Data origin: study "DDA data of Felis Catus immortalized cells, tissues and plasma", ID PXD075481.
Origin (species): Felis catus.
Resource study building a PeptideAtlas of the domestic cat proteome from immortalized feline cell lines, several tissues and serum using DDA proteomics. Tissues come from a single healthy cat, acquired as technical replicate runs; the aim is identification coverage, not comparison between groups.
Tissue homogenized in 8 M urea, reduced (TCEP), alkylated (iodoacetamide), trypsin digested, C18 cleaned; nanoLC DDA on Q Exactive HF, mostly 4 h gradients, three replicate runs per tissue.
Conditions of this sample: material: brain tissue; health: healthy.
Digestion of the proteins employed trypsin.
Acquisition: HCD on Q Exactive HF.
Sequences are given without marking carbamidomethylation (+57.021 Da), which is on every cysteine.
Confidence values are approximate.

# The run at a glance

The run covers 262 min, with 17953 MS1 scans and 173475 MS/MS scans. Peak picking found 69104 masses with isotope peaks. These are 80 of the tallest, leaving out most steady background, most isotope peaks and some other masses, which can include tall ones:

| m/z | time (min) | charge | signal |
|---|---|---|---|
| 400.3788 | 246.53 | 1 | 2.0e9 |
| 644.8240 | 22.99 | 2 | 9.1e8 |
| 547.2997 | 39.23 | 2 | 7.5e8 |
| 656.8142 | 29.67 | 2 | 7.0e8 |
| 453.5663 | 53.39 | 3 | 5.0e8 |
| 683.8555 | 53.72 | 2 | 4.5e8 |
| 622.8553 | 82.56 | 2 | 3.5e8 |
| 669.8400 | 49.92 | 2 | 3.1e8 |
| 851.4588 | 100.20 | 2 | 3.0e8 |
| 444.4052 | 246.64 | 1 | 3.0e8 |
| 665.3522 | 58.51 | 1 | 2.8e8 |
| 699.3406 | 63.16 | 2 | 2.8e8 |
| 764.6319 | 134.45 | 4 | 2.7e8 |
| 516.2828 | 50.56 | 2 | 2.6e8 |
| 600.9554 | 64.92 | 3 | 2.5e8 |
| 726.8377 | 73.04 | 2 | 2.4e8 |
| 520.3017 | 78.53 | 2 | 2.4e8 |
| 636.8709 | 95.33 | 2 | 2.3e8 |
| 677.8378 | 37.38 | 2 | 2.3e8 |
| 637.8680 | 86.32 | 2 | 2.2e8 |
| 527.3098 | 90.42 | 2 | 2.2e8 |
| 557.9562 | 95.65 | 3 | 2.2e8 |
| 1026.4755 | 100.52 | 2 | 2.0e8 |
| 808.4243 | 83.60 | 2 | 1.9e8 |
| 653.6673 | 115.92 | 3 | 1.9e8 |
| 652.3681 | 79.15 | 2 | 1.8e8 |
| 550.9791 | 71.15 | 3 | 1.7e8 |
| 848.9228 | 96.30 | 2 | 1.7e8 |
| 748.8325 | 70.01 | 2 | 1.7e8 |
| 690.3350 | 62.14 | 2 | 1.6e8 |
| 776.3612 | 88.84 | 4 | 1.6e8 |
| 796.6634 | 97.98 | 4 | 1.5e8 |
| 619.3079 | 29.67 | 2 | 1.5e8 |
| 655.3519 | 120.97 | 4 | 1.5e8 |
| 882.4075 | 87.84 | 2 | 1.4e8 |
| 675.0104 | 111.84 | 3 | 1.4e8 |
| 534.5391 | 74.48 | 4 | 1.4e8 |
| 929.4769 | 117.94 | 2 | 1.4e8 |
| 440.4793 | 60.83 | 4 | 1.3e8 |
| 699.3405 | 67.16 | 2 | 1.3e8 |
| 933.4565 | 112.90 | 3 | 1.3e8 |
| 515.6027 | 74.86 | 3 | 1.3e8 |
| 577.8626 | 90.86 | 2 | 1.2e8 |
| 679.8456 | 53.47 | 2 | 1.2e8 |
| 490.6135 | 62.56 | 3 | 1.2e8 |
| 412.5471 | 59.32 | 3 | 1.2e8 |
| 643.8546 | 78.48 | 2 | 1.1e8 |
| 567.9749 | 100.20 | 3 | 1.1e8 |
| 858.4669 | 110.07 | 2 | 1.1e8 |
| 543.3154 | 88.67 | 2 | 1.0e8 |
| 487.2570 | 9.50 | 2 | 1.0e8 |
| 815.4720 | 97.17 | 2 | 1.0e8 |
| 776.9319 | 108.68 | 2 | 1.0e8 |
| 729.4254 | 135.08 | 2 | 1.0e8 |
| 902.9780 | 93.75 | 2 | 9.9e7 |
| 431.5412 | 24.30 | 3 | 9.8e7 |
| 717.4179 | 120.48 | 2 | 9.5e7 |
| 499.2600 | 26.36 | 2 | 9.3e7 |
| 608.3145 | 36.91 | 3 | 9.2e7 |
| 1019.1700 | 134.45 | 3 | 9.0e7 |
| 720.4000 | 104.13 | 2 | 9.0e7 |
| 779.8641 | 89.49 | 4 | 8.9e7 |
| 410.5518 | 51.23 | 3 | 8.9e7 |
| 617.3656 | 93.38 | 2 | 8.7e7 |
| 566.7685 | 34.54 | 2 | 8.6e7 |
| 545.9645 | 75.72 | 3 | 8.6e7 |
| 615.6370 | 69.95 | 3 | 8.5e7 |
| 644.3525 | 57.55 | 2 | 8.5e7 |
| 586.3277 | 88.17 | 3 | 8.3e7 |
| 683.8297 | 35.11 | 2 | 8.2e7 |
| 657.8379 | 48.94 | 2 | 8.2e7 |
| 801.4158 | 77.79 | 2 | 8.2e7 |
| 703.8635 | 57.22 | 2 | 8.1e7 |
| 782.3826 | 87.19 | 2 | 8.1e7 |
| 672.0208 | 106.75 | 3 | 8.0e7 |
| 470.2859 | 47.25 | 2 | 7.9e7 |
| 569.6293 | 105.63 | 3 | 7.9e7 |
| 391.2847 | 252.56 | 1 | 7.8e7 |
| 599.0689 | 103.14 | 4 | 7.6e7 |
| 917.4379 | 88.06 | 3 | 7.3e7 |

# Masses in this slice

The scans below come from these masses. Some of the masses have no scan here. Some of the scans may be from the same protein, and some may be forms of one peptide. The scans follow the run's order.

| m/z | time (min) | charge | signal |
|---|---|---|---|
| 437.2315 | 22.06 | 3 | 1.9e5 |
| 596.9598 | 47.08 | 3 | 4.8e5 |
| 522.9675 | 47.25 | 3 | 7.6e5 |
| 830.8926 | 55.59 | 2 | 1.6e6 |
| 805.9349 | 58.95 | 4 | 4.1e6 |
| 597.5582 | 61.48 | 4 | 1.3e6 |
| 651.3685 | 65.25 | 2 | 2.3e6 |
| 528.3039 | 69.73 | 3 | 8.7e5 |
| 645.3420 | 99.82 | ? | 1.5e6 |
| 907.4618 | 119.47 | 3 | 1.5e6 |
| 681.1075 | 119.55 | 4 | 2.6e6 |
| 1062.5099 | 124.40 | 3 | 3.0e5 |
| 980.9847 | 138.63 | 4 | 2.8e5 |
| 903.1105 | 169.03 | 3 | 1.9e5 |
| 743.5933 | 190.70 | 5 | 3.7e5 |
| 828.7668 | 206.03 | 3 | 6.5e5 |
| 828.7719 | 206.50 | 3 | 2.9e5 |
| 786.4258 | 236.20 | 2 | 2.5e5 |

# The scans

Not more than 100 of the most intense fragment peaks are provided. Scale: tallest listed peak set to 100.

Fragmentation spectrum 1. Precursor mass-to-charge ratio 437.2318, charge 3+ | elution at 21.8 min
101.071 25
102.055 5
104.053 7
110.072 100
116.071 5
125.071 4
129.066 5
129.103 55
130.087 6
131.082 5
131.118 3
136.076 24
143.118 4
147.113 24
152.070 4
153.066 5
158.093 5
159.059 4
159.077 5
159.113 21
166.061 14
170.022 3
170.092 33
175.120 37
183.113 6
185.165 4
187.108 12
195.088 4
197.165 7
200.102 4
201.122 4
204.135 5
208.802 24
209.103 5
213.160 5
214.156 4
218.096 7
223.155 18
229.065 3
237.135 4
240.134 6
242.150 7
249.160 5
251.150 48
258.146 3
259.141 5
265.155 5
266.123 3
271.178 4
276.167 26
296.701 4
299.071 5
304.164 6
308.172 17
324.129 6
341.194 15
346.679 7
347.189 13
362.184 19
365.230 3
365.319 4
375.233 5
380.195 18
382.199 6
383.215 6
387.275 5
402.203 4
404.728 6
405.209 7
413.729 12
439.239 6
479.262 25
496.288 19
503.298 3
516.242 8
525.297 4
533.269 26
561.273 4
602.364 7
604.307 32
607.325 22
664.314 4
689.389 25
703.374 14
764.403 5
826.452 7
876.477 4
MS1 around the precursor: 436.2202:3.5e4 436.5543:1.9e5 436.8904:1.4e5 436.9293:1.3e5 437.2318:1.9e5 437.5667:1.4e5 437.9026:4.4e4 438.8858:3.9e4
Explained peaks: y1 +R (175.120) | y2 +T (276.167) | y3 +E (405.209) | y4 +Q (533.269) | y5 +A (604.307) | y6 +V (703.374) | b2 +HI (251.150) | b3 +E (380.195) | b4 +V (479.262) | b4(2+) (240.134) | b5 +Q (607.325) | b5(2+) (304.164) | y1-NH3 (158.093) | y2-NH3 (259.141) | y4-NH3 (516.242) | b3-H2O (362.184) | a2 (223.155) | internal-AQ (200.102) | imm. Q (101.071) | imm. E (102.055) | imm. H (110.072)
Top candidate: HIEVQVAQETR
Estimated confidence: very strong
Lower-ranked matches: none

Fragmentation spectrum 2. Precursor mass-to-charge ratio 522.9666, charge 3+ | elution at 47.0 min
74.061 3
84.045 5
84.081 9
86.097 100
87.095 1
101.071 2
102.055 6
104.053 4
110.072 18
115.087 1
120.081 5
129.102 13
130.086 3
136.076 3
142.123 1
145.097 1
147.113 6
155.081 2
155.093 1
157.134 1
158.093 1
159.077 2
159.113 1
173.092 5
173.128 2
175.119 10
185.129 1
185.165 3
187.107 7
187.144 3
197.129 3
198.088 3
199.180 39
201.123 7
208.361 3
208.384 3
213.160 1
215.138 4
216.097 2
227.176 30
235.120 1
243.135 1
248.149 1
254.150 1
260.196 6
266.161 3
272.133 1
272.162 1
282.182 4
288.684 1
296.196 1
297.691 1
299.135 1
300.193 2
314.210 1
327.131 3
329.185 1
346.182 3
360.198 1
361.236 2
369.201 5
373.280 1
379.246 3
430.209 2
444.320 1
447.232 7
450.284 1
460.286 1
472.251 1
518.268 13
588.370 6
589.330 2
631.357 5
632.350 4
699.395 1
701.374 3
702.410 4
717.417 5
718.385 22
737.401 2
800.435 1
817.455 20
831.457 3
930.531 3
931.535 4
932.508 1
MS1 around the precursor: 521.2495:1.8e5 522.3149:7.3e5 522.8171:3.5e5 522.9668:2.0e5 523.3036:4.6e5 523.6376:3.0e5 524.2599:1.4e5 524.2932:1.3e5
Explained peaks: y1 +K (147.113) | y1(2+) (74.061) | y2 +L (260.196) | y3 +L (373.280) | y3(2+) (187.144) | y4 +A (444.320) | y6 +GS (588.370) | y7 +E (717.417) | b2 +HK (266.161) | b3 +I (379.246) | b4 +A (450.284) | b7 +TAD (737.401) | b7(2+) (369.201) | y1-H2O (129.102) | y1-NH3 (130.086) | y7-H2O (699.395) | b2-H2O (248.149) | b3-H2O (361.236) | b7-H2O(2+) (360.198) | internal-GSA-H2O (198.088) | internal-GSA (216.097) | internal-SAL-H2O (254.150) | internal-SAL (272.162) | internal-GSAL (329.185) | imm. E-H2O (84.045) | imm. K-NH3 (84.081) | imm. L/I (86.097) | imm. E (102.055) | imm. H (110.072)
Top candidate: HKIATADIEGSALLK
Estimated confidence: very strong
Lower-ranked matches: none
Apparently also in the isolation window: ILVSLATGNR (2+), giving y1 (175.119) | b2 (227.176) | y3 (346.182) | y4 (447.232) | y5 (518.268) | y6 (631.357) | y7 (718.385) | y8 (817.455)

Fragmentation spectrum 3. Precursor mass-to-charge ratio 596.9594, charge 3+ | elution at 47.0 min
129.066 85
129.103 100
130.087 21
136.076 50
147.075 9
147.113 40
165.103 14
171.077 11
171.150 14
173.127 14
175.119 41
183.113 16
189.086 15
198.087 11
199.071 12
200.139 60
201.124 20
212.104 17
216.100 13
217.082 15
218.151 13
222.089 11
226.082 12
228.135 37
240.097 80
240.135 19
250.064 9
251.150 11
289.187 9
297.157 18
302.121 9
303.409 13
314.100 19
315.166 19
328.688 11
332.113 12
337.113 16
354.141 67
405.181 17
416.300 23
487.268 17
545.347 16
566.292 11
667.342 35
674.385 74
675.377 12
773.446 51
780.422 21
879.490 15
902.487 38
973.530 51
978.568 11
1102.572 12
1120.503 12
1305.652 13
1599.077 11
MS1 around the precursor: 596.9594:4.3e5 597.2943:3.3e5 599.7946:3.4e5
Explained peaks: y1 +K (147.113) | y3 +LR (416.300) | y4 +E (545.347) | y5 +E (674.385) | y6 +V (773.446) | y7 +E (902.487) | y8 +A (973.530) | y8(2+) (487.268) | y9 +E (1102.572) | y1-H2O (129.103) | y1-NH3 (130.087) | y3-NH3(2+) (200.139) | y5-H2O(2+) (328.688) | b2-H2O (240.097) | b3-H2O (354.141)
Top candidate: EQNLDSEAEVEELRK
Estimated confidence: very strong
Lower-ranked matches: none

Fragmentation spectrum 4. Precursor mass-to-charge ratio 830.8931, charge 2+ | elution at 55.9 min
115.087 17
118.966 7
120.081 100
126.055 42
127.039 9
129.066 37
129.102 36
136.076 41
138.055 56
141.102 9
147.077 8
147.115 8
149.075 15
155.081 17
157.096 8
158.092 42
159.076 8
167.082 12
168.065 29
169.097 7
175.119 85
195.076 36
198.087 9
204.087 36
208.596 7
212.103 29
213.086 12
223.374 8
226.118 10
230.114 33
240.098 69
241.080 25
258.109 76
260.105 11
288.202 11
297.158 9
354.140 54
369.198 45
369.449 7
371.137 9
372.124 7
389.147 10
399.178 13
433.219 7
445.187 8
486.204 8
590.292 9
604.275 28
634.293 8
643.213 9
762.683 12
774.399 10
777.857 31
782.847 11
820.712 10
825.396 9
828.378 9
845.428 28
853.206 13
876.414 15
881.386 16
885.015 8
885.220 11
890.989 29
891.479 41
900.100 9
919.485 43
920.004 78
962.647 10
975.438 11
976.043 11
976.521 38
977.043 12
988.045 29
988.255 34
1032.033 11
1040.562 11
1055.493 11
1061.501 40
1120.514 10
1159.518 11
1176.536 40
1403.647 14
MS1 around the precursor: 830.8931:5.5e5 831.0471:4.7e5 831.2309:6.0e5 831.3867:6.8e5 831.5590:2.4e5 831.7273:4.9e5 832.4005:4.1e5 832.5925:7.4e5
Explained peaks: y1 +R (175.119) | y2 +L (288.202) | y6 (774.399) | y7 +A (845.428) | y9 +SE (1061.501) | y10 +D (1176.536) | y12 +NL (1403.647) | b2 +EQ (258.109) | y1-NH3 (158.092) | y10-NH3 (1159.518) | b2-H2O (240.098) | b2-NH3 (241.080) | b3-H2O (354.140) | a2 (230.114)
Top candidate: EQNLDSEAEVEELR
Estimated confidence: very strong
Lower-ranked matches: none

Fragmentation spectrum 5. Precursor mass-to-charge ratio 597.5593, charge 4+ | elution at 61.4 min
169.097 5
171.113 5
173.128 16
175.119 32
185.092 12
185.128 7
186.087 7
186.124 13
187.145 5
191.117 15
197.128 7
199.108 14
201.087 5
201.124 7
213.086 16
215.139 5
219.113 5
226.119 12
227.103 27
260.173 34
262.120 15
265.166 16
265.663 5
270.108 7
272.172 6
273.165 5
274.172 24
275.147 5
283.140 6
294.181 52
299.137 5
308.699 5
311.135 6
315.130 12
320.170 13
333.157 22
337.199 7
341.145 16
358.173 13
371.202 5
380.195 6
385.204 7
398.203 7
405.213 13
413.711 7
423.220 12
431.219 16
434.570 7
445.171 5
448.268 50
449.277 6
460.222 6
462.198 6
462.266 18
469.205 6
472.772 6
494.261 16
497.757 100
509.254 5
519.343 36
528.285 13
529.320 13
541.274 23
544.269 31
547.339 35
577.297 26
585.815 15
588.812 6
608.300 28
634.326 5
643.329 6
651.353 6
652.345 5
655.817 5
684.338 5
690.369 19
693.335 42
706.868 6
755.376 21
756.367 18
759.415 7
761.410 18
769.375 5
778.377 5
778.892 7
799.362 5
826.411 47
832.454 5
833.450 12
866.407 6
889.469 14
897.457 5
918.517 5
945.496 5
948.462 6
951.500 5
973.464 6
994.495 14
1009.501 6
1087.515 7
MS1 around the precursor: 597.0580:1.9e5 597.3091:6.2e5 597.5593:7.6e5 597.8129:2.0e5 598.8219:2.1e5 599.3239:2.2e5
Explained peaks: y1 +R (175.119) | y4 +SSL (462.266) | y5 +D (577.297) | y6 +L (690.369) | y7 +A (761.410) | y8 +A (832.454) | y9 +G (889.469) | b5 (509.254) | b7 +PS (693.335) | b9(2+) +PA (431.219) | b10(3+) +P (320.170) | b11 +E (1087.515) | b11(2+) (544.269) | b17(2+) (778.377) | y15-NH3(2+) (706.868) | y16-NH3(2+) (755.376) | y21-NH3(2+) (1009.501) | b14-H2O(2+) (655.817) | b15-H2O(2+) (684.338) | b17-H2O(2+) (769.375) | b20-NH3(2+) (897.457) | internal-PSGG (299.137)
Top candidate: HGSARPSPAPEPSGGLGAALDSSLR
Estimated confidence: very strong
Lower-ranked matches: none

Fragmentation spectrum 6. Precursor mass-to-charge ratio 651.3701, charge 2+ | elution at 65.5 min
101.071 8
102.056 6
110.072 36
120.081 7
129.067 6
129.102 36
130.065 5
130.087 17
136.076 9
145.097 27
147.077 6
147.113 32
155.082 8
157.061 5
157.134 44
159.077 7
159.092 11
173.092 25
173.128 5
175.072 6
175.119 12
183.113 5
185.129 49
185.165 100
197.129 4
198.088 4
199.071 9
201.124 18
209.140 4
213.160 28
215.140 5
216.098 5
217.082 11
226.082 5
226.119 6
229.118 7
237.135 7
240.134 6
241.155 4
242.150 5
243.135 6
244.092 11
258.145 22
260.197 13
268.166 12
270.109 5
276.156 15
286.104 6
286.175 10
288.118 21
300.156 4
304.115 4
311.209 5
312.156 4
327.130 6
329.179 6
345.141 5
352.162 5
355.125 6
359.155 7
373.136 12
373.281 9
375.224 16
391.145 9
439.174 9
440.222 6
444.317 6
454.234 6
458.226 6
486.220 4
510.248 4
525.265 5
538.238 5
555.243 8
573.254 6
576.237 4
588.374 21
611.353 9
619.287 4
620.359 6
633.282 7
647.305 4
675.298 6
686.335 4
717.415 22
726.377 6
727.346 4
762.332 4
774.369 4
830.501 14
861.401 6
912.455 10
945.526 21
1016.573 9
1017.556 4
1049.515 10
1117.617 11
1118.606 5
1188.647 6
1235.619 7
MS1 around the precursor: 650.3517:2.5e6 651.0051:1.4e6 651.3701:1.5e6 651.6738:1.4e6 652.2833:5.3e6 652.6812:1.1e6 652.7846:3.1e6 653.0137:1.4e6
Relative to scan 2, the neutral mass is about 265.15 Da lighter. The peaks in common include scan 2's y1, y2, y3, y4, y6 and y7. Shifted by that mass: scan 2's b4 to 185.129 (b2 here).
Explained peaks: y1 +K (147.113) | y2 +L (260.197) | y3 +L (373.281) | y4 +A (444.317) | y6 +GS (588.374) | y7 +E (717.415) | y8 +I (830.501) | y9 +D (945.526) | y10 +A (1016.573) | y11 +T (1117.617) | y12 +A (1188.647) | b2 +IA (185.129) | b3 +T (286.175) | y1-H2O (129.102) | y1-NH3 (130.087) | b3-H2O (268.166) | b5-H2O (454.234) | a2 (157.134) | internal-GSA-H2O (198.088) | internal-GSA (216.098) | internal-TAD-H2O (270.109) | internal-TAD (288.118) | internal-ADI (300.156) | internal-EGSA (345.141) | internal-ATAD (359.155) | imm. E (102.056)
Top candidate: IATADIEGSALLK
Estimated confidence: very strong
Lower-ranked matches: none
Apparently also in the isolation window: VLSSSEISVHWDHVVEK (3+), giving b2 (213.160) | y2 (276.156) | y3 (375.224) | y5 (611.353) | y6 (726.377) | y7 (912.455) | y8 (1049.515) | y10 (1235.619)

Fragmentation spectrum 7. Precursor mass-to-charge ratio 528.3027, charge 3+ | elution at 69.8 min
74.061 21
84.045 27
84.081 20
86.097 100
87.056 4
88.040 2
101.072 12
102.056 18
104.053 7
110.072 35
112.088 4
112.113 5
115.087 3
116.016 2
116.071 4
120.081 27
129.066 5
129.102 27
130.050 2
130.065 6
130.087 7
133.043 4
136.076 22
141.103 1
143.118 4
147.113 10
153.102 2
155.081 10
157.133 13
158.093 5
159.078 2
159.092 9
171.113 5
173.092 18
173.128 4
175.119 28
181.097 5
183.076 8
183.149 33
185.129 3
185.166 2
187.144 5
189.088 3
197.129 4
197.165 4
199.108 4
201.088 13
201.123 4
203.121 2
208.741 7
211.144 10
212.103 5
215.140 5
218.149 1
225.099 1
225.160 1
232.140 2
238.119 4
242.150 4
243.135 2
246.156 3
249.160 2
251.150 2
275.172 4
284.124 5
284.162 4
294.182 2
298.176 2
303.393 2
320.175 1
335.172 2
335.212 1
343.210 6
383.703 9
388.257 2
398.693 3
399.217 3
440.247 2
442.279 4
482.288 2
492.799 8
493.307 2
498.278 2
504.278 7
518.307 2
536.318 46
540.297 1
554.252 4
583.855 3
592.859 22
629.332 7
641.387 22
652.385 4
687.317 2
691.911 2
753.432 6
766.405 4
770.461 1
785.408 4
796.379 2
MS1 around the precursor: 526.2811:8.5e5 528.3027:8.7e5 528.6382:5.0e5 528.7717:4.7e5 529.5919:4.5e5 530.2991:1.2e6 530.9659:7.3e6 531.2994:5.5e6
Explained peaks: y1 +R (175.119) | y2 +A (246.156) | y3 +P (343.210) | y6(2+) +GIR (335.212) | y7 +T (770.461) | y8(2+) +L (442.279) | y9(2+) +T (492.799) | y10(2+) +S (536.318) | y11(2+) +L (592.859) | y12(2+) +P (641.387) | y13(2+) +T (691.911) | b2 +EA (201.088) | y1-NH3 (158.093) | y4-NH3 (482.288) | y6-NH3 (652.385) | y7-NH3 (753.432) | y11-H2O(2+) (583.855) | b2-H2O (183.076) | b3-H2O (284.124) | a1 (102.056) | a2 (173.092) | internal-PLS (298.176) | imm. T (74.061) | imm. E-H2O (84.045) | imm. L/I (86.097) | imm. R-NH3 (112.088)
Top candidate: EATPLSTLTGIRPAR
Estimated confidence: very strong
Lower-ranked matches: none

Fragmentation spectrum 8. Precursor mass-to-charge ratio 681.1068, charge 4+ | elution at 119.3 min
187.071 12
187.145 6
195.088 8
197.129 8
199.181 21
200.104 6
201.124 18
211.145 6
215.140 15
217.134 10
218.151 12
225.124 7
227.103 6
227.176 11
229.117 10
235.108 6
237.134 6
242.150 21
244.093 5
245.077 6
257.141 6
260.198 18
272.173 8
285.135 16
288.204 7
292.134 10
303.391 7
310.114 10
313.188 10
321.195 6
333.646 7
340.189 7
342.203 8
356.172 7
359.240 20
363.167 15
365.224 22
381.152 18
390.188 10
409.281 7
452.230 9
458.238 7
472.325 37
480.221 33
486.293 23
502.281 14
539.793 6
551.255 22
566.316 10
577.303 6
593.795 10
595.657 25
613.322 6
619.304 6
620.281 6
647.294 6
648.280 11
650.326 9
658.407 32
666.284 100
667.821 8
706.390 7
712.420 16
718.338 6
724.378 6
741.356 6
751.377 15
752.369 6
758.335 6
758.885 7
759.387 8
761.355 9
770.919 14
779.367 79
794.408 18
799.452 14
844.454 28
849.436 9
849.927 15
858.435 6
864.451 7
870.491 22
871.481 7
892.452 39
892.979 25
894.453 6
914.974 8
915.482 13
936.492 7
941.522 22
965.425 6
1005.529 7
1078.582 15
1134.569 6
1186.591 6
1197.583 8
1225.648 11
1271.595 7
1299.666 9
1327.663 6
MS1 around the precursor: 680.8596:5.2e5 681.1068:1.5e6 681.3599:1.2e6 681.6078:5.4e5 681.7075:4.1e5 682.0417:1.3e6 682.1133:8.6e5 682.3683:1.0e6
Explained peaks: y2 +AK (218.151) | y3 +F (365.224) | y4 +H (502.281) | y6 +PL (712.420) | y7 +S (799.452) | y8 +A (870.491) | y9 +A (941.522) | y10 +H (1078.582) | y10(2+) (539.793) | y11 +F (1225.648) | y11(2+) (613.322) | y13(2+) +YQ (758.885) | y14(2+) +A (794.408) | y15(2+) +Q (858.435) | y16(2+) +L (914.974) | b2 +HG (195.088) | b3 +D (310.114) | b4 +A (381.152) | b5 +V (480.221) | b6 +A (551.255) | b7 +D (666.284) | b7(2+) (333.646) | b8 +L (779.367) | b8(2+) (390.188) | b9 +L (892.452) | b10 +L (1005.529) | y2-NH3 (201.124) | y15-H2O(2+) (849.436) | y15-NH3(2+) (849.927) | b7-H2O (648.280) | b8-H2O (761.355) | a8 (751.377) | internal-DA (187.071) | internal-LL-CO (199.181) | internal-QA (200.104) | internal-PL (211.145) | internal-LL (227.176) | internal-DL (229.117) | internal-AY (235.108) | internal-LQ (242.150) | internal-GDA (244.093) | internal-FH-CO (257.141) | internal-FH (285.135) | internal-LQA (313.188) | internal-DLL (342.203) | internal-FHA (356.172) | internal-QAY (363.167) | y13(2+) isotope (759.387) | y16(2+) isotope (915.482)
Top candidate: HGDAVADLLLQAYQFHAASPLHFAK isolated at M+1
Estimated confidence: very strong
Lower-ranked matches: none

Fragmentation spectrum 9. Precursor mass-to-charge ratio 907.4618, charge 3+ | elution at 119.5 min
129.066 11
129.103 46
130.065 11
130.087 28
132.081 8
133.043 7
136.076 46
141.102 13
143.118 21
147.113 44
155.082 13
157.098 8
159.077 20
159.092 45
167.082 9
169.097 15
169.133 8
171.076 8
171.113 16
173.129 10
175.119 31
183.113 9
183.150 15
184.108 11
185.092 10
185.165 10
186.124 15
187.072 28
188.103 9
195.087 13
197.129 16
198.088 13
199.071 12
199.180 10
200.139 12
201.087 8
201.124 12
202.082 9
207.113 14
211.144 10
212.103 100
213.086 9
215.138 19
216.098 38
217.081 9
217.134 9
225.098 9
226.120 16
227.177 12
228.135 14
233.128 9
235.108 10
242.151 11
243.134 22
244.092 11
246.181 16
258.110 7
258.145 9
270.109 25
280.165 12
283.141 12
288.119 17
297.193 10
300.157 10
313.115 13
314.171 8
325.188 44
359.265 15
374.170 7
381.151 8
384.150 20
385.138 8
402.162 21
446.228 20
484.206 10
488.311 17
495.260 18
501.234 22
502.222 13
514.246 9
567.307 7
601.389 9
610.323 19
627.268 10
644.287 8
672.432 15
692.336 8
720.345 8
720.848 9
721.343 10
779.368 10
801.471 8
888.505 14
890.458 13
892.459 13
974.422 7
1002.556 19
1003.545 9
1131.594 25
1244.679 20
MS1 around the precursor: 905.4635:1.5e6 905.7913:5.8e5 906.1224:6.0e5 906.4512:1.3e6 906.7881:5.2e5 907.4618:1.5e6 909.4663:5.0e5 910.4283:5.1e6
Explained peaks: y1 +K (147.113) | y3(2+) +FA (183.113) | b2 +HG (195.087) | b4 +DA (381.151) | b8 (779.368) | b9 +L (892.459) | b11(2+) +LQ (567.307) | y1-H2O (129.103) | y1-NH3 (130.087) | y2-H2O (200.139) | y2-NH3 (201.124) | imm. Y (136.076)
Top candidate: HGDAVADLLLQAYQFHAASPLHFAK
Estimated confidence: strong
Lower-ranked matches: none

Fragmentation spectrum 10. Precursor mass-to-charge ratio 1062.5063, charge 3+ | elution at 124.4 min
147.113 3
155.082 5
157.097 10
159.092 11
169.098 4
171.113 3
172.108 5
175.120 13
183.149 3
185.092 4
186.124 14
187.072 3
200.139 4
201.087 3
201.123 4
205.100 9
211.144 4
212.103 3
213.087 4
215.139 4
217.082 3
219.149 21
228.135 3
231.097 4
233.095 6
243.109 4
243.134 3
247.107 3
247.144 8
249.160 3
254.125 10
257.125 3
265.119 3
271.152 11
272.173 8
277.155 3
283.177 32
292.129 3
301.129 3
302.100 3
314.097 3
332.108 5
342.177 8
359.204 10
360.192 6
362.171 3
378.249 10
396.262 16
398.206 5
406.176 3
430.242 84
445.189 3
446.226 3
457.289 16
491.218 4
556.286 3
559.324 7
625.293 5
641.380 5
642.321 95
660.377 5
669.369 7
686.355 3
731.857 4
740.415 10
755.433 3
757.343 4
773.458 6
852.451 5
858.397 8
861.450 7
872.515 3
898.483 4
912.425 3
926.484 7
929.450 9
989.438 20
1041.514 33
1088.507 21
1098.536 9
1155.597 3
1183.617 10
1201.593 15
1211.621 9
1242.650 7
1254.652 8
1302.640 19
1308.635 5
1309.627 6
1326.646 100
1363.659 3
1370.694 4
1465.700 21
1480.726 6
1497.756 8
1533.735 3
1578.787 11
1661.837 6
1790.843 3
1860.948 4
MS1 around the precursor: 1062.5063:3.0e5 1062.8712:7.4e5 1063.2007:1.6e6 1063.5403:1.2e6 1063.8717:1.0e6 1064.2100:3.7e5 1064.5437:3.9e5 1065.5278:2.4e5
Explained peaks: y1 +R (175.120) | y2 +P (272.173) | y4 +GK (457.289) | y6 +ND (686.355) | y8 +NE (929.450) | y10 +LI (1155.597) | y11 +S (1242.650) | y12 +Q (1370.694) | y14 +YQ (1661.837) | y15 +E (1790.843) | b2 +FV (247.144) | b3 +D (362.171) | y8-NH3 (912.425) | y13-H2O (1480.726) | a2 (219.149) | imm. W (159.092)
Top candidate: FVDTDIWNQYLEYQQSLINENDGKPR
Estimated confidence: strong
Lower-ranked matches: none

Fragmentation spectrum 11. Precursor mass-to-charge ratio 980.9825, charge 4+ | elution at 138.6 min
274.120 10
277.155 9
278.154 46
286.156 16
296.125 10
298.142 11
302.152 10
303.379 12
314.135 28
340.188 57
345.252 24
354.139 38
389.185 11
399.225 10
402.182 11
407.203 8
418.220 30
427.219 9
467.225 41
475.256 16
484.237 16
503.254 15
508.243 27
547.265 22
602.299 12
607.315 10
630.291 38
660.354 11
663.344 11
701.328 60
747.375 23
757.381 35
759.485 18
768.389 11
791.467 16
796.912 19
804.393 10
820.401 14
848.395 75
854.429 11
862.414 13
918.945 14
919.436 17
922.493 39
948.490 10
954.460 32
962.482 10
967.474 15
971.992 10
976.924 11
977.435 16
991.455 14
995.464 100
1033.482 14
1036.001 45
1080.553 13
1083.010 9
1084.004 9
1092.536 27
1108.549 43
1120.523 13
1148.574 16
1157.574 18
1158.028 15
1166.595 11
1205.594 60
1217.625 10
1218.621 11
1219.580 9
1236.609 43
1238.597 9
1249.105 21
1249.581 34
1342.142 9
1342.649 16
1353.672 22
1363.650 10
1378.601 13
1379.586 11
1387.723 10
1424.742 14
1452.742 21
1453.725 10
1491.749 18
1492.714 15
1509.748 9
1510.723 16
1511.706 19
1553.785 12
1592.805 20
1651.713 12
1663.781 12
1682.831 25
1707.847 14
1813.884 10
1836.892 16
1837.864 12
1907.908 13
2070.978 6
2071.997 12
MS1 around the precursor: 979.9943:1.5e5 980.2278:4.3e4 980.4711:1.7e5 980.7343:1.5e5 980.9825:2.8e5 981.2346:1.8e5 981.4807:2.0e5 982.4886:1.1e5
Explained peaks: y3 +VVK (345.252) | y7 (759.485) | y13 (1491.749) | y14 +T (1592.805) | y14(2+) (796.912) | y15 +D (1707.847) | y15(2+) (854.429) | y16 +E (1836.892) | y16(2+) (918.945) | y17 +A (1907.908) | y17(2+) (954.460) | y18 +Y (2070.978) | y18(2+) (1036.001) | y19(2+) +I (1092.536) | y21(2+) +PE (1205.594) | y22(2+) +S (1249.105) | y23(2+) +W (1342.142) | b3 +TDH (354.139) | b4 +L (467.225) | b5 +Y (630.291) | b6 +A (701.328) | b7 +F (848.395) | b8 +F (995.464) | b9 +I (1108.549) | b10 +Q (1236.609) | y19-NH3(2+) (1084.004) | y25-H2O(2+) (1453.725) | b8-H2O (977.435) | b10-NH3 (1219.580) | b12-NH3 (1492.714) | b17-NH3(2+) (1033.482) | b23-H2O(2+) (1378.601) | a5 (602.299) | a7 (820.401) | a8 (967.474) | a9 (1080.553) | internal-WS (274.120) | internal-LY (277.155) | internal-SPE-H2O (296.125) | internal-PGF (302.152) | internal-SPE (314.135) | internal-PEI (340.188) | internal-SPEI (427.219) | internal-PEIY (503.254) | y23(2+) isotope (1342.649) | y18 isotope (2071.997)
Top candidate: TDHLYAFFIQWSPEIYAEDTGECTREPGFIVVK isolated at M+2
Estimated confidence: very strong
Lower-ranked matches: none

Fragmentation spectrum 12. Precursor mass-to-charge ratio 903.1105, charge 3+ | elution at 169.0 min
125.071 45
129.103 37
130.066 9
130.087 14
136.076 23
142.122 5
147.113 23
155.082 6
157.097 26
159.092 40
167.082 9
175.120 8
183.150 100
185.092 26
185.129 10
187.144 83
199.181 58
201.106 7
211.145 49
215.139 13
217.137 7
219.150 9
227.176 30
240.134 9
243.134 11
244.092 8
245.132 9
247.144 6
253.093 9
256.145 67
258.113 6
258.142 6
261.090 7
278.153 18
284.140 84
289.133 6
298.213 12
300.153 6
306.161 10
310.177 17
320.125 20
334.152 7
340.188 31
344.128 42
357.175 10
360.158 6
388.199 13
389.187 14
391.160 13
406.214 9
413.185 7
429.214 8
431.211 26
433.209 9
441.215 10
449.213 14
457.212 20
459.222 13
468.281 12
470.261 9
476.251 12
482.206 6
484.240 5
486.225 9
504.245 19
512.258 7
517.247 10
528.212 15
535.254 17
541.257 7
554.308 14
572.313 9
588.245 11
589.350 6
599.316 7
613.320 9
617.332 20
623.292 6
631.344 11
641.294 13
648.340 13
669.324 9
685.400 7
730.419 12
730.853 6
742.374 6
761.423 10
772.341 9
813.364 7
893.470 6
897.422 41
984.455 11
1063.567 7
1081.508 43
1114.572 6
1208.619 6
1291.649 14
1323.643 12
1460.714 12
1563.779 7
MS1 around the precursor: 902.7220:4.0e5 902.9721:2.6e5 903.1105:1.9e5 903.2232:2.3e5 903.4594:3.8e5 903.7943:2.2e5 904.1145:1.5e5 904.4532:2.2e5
Explained peaks: y1 +K (147.113) | y2 +M (278.153) | y3 +Q (406.214) | y4 +E (535.254) | y5 +I (648.340) | y6 +L (761.423) | y9 +FNW (1208.619) | y10 +D (1323.643) | y11 +H (1460.714) | y11(2+) (730.853) | b2 +TI (215.139) | y1-H2O (129.103) | y1-NH3 (130.087) | y3-H2O (388.199) | y3-NH3 (389.187) | y4-H2O (517.247) | a2 (187.144) | internal-PWF (431.211) | imm. W (159.092)
Top candidate: TIPWFVSDTTVHDFNWLIEQMK
Estimated confidence: strong
Lower-ranked matches: none

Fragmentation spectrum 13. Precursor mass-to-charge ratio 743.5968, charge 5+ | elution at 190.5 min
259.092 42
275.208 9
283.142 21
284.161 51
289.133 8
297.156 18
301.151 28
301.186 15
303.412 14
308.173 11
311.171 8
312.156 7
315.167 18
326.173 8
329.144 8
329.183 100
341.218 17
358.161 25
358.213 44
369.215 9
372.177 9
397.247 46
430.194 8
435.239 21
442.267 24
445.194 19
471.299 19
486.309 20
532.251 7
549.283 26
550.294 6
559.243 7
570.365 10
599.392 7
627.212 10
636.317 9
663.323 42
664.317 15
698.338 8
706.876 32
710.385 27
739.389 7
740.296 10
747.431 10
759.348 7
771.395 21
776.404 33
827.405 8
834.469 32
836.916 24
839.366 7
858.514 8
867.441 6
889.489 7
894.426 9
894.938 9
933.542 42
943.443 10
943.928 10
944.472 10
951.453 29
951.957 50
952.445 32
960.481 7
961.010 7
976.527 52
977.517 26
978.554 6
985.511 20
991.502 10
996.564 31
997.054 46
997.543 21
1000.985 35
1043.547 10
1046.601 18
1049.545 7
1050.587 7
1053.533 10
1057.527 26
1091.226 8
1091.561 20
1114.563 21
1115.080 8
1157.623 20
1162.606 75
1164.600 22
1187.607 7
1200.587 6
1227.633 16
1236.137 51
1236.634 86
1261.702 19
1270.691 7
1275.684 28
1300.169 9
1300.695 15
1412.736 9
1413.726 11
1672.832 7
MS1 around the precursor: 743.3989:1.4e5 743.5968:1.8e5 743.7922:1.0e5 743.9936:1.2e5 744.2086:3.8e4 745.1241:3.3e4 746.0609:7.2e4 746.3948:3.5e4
Explained peaks: y2 +KK (275.208) | y3 +C (435.239) | y4 +N (549.283) | y5 +N (663.323) | y6 +L (776.404) | y7 +L (889.489) | y8 +S (976.527) | y9 +W (1162.606) | y10 +L (1275.684) | y11 +H (1412.736) | y11(2+) (706.876) | y12(2+) +E (771.395) | y13 +M (1672.832) | y13(2+) (836.916) | y14(2+) +D (894.426) | y15(2+) +N (951.453) | y16(2+) +V (1000.985) | y17(2+) +L (1057.527) | y19(2+) +FI (1187.607) | y20(2+) +P (1236.137) | y21(2+) +K (1300.169) | y27(3+) (1091.226) | b3 +TNI (329.183) | b4 +I (442.267) | b10 (1114.563) | y4-NH3 (532.251) | y20-NH3(2+) (1227.633) | b3-H2O (311.171) | b3-NH3 (312.156) | a3 (301.186) | internal-VND (329.144) | internal-NII (341.218) | internal-VEE (358.161) | internal-PFI (358.213) | internal-EEL (372.177) | internal-SVEE (445.194) | internal-PFIL (471.299) | internal-LKPF (486.309) | internal-PFILV (570.365) | y15(2+) isotope (951.957) | y27(3+) isotope (1091.561) | y20(2+) isotope (1236.634)
Top candidate: TNIIN[Deamidated]SVEELKPFILVNDMEHLWSLLNNCKK isolated at M+1
Estimated confidence: weak
Lower-ranked matches: TNIINSVEELKPFILVNDMEHLWSLLNNCKK isolated at M+2 (very weak)
The 1 Da shift has two readings: isotope or deamidation.

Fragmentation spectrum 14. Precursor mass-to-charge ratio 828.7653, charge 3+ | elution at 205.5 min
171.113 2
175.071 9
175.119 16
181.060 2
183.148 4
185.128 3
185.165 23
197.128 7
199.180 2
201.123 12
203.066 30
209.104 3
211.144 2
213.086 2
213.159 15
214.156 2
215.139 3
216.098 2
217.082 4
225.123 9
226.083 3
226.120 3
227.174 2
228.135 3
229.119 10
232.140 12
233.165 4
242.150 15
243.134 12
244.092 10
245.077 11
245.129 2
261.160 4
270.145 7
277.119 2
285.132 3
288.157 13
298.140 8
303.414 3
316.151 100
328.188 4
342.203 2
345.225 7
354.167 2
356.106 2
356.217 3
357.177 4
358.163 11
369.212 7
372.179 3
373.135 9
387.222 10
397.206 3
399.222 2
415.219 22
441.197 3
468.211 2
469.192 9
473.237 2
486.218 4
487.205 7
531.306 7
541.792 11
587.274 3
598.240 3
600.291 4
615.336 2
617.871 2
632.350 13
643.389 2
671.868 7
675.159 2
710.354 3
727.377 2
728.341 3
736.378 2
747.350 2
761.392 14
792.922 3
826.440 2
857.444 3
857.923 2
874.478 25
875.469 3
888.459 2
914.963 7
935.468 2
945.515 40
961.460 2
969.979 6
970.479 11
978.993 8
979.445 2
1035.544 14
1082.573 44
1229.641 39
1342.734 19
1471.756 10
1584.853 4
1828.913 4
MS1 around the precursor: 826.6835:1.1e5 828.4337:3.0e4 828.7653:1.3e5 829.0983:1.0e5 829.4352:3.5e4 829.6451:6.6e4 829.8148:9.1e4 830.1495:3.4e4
Explained peaks: y1 +R (175.119) | y2 +G (232.140) | y3 +L (345.225) | y4 +W (531.306) | y5 +T (632.350) | y6 +E (761.392) | y7 +L (874.478) | y8 +A (945.515) | y9 +H (1082.573) | y9(2+) (541.792) | y10 +F (1229.641) | y11 +L (1342.734) | y11(2+) (671.868) | y12 +E (1471.756) | y12(2+) (736.378) | y13 +L (1584.853) | y13(2+) (792.922) | y14(2+) +E (857.444) | y15 +D (1828.913) | y15(2+) (914.963) | y16(2+) +Q (978.993) | y17(2+) +L (1035.544) | b2 +SD (203.066) | b3 +L (316.151) | b4 +V (415.219) | y12-H2O(2+) (727.377) | y16-H2O(2+) (969.979) | y16-NH3(2+) (970.479) | b3-H2O (298.140) | b4-H2O (397.206) | a2 (175.071) | a3 (288.157) | a4 (387.222) | internal-LG (171.113) | internal-AL (185.128) | internal-LV-CO (185.165) | internal-DL-CO (201.123) | internal-HA (209.104) | internal-LV (213.159) | internal-LQ-CO (214.156) | internal-EL-CO (215.139) | internal-QD-CO (216.098) | internal-DE-CO (217.082) | internal-EL-H2O (225.123) | internal-DL (229.119) | internal-LF-CO (233.165) | internal-LQ (242.150) | internal-EL (243.134) | internal-QD (244.092) | internal-DE (245.077) | internal-LF (261.160) | internal-FH (285.132) | internal-DLV (328.188) | internal-ELE-H2O (354.167) | internal-LEL (356.217) | internal-LQD (357.177) | internal-DEL (358.163) | internal-ELE (372.179) | internal-QDE (373.135) | internal-LQDE (486.218) | internal-DELE (487.205)
Top candidate: SDLVLQDELELFHALETWLGR
Estimated confidence: very strong
Lower-ranked matches: none

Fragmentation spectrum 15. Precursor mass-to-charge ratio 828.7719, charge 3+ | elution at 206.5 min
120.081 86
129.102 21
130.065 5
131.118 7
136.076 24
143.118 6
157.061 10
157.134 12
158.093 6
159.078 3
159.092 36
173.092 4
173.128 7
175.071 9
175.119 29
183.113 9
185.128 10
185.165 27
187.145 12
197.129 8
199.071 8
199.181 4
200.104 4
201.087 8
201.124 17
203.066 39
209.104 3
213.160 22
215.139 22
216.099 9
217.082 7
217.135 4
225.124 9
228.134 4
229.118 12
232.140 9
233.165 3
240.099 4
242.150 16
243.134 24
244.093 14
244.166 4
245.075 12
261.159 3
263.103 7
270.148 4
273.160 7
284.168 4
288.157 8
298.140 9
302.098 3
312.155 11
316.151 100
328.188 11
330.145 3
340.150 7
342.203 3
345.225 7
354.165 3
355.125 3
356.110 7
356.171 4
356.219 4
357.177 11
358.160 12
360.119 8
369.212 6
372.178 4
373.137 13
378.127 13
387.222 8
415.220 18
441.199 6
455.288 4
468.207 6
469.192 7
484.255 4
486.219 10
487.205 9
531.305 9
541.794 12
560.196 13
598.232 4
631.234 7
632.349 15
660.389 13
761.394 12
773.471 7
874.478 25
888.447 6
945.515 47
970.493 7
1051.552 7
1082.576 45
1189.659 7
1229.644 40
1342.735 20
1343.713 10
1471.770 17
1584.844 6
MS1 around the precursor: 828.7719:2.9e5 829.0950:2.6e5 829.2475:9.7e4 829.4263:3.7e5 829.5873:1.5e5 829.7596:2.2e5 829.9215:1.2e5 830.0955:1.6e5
Same precursor as scan 14. Shared peaks include that scan's y7, y8, y9, y9(2+), y10, y11, y12 and y13.
Explained peaks: y1 +R (175.119) | y2 +G (232.140) | y3 +L (345.225) | y4 +W (531.305) | y5 +T (632.349) | y6 +E (761.394) | y7 +L (874.478) | y8 +A (945.515) | y9 +H (1082.576) | y9(2+) (541.794) | y10 +F (1229.644) | y11 +L (1342.735) | y12 +E (1471.770) | y13 +L (1584.844) | b2 +SD (203.066) | b3 +L (316.151) | b4 +V (415.220) | y1-NH3 (158.093) | b3-H2O (298.140) | a2 (175.071) | a3 (288.157) | a4 (387.222) | internal-AL-CO (157.134) | internal-AL (185.128) | internal-LV-CO (185.165) | internal-DL-CO (201.124) | internal-HA (209.104) | internal-LV (213.160) | internal-EL-CO (215.139) | internal-QD-CO (216.099) | internal-DE-CO (217.082) | internal-EL-H2O (225.124) | internal-DL (229.118) | internal-LF-CO (233.165) | internal-LQ (242.150) | internal-EL (243.134) | internal-QD (244.093) | internal-DE (245.075) | internal-LF (261.159) | internal-DLV (328.188) | internal-DEL-H2O (340.150) | internal-ELE-H2O (354.165) | internal-QDE-H2O (355.125) | internal-FHA (356.171) | internal-LEL (356.219) | internal-LQD (357.177) | internal-DEL (358.160) | internal-ELE (372.178) | internal-QDE (373.137) | internal-LQDE (486.219) | internal-DELE (487.205) | imm. F (120.081) | imm. W (159.092)
Top candidate: SDLVLQDELELFHALETWLGR
Estimated confidence: very strong
Lower-ranked matches: none

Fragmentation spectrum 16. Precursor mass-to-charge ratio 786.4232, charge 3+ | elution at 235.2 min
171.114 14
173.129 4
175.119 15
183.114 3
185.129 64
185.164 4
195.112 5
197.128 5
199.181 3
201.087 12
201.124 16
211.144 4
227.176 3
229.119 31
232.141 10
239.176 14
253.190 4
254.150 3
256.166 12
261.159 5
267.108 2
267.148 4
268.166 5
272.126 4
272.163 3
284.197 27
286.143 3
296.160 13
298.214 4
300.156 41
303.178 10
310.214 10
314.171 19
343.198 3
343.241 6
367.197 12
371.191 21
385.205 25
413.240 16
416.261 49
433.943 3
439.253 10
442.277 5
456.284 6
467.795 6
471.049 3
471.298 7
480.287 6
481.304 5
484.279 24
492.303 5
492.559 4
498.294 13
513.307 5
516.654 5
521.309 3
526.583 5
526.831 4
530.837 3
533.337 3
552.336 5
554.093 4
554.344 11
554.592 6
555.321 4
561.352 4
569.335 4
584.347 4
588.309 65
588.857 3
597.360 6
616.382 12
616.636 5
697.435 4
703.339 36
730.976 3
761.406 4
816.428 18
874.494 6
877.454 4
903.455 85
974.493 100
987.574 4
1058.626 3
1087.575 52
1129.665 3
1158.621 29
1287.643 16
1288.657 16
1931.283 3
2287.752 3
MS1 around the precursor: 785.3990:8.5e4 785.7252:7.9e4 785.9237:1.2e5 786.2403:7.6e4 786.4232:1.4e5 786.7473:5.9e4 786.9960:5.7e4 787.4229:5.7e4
Explained peaks: no ion series assigned
Top candidate: no reliable match
A peptide near this m/z would explain some peaks: LAVEALASLDGDLAGR (2+), giving y1 (175.119) | b2 (185.129) | y2 (232.141) | b3 (284.197) | y3 (303.178) | b4 (413.240) | y4 (416.261) | b5 (484.279) | y6 (588.309) | b6 (597.360) | y7 (703.339) | y9 (903.455) | y10 (974.493) | y11 (1087.575)

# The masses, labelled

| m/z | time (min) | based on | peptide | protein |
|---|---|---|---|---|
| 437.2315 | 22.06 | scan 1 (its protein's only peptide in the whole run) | HIEVQVAQETR | SPAG9 (rests on one peptide) |
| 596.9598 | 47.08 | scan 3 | EQNLDSEAEVEELRK | OXR1 |
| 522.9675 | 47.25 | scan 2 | HKIATADIEGSALLK | OXR1 |
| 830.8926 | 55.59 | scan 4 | EQNLDSEAEVEELR | OXR1 |
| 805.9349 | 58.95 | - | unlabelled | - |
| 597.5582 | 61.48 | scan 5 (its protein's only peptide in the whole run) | HGSARPSPAPEPSGGLGAALDSSLR | TTC9B (rests on one peptide) |
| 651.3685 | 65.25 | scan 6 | IATADIEGSALLK | OXR1 |
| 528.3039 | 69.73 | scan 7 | EATPLSTLTGIRPAR | OXR1 |
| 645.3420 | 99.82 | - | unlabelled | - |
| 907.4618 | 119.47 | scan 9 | HGDAVADLLLQAYQFHAASPLHFAK | BTBD17 |
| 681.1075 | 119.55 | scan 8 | HGDAVADLLLQAYQFHAASPLHFAK isolated at M+1 | BTBD17 |
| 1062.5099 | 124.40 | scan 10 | FVDTDIWNQYLEYQQSLINENDGKPR | ARMT1 |
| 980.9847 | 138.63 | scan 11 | TDHLYAFFIQWSPEIYAEDTGECTREPGFIVVK isolated at M+2 | OXR1 |
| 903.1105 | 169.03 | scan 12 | TIPWFVSDTTVHDFNWLIEQMK | ARMT1 |
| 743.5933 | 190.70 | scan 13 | TNIIN[Deamidated]SVEELKPFILVNDMEHLWSLLNNCKK isolated at M+1 (uncertain) | ARMT1 |
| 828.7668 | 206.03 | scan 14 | SDLVLQDELELFHALETWLGR | BTBD17 |
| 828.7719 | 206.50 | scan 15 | SDLVLQDELELFHALETWLGR | BTBD17 |
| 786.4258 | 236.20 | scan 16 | unlabelled | - |

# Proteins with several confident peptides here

- Scans 2, 3, 4, 6, 7 and 11: 6 peptides of Oxidation resistance protein 1 (OXR1, A0ABI7WIA0). These scans cover residues 185-199, 491-505, 532-546 and 598-630 of its 872 residues.
- Scans 8, 9, 14 and 15: 2 peptides of BTB domain-containing protein (BTBD17, A0ABI8ABA5). These scans cover residues 220-240 and 278-302 of its 478 residues.
- Scans 10, 12 and 13: 3 peptides of Sugar phosphate phosphatase (ARMT1, A0ABI7Y3S6). These scans cover residues 83-108, 209-239 and 285-306 of its 442 residues.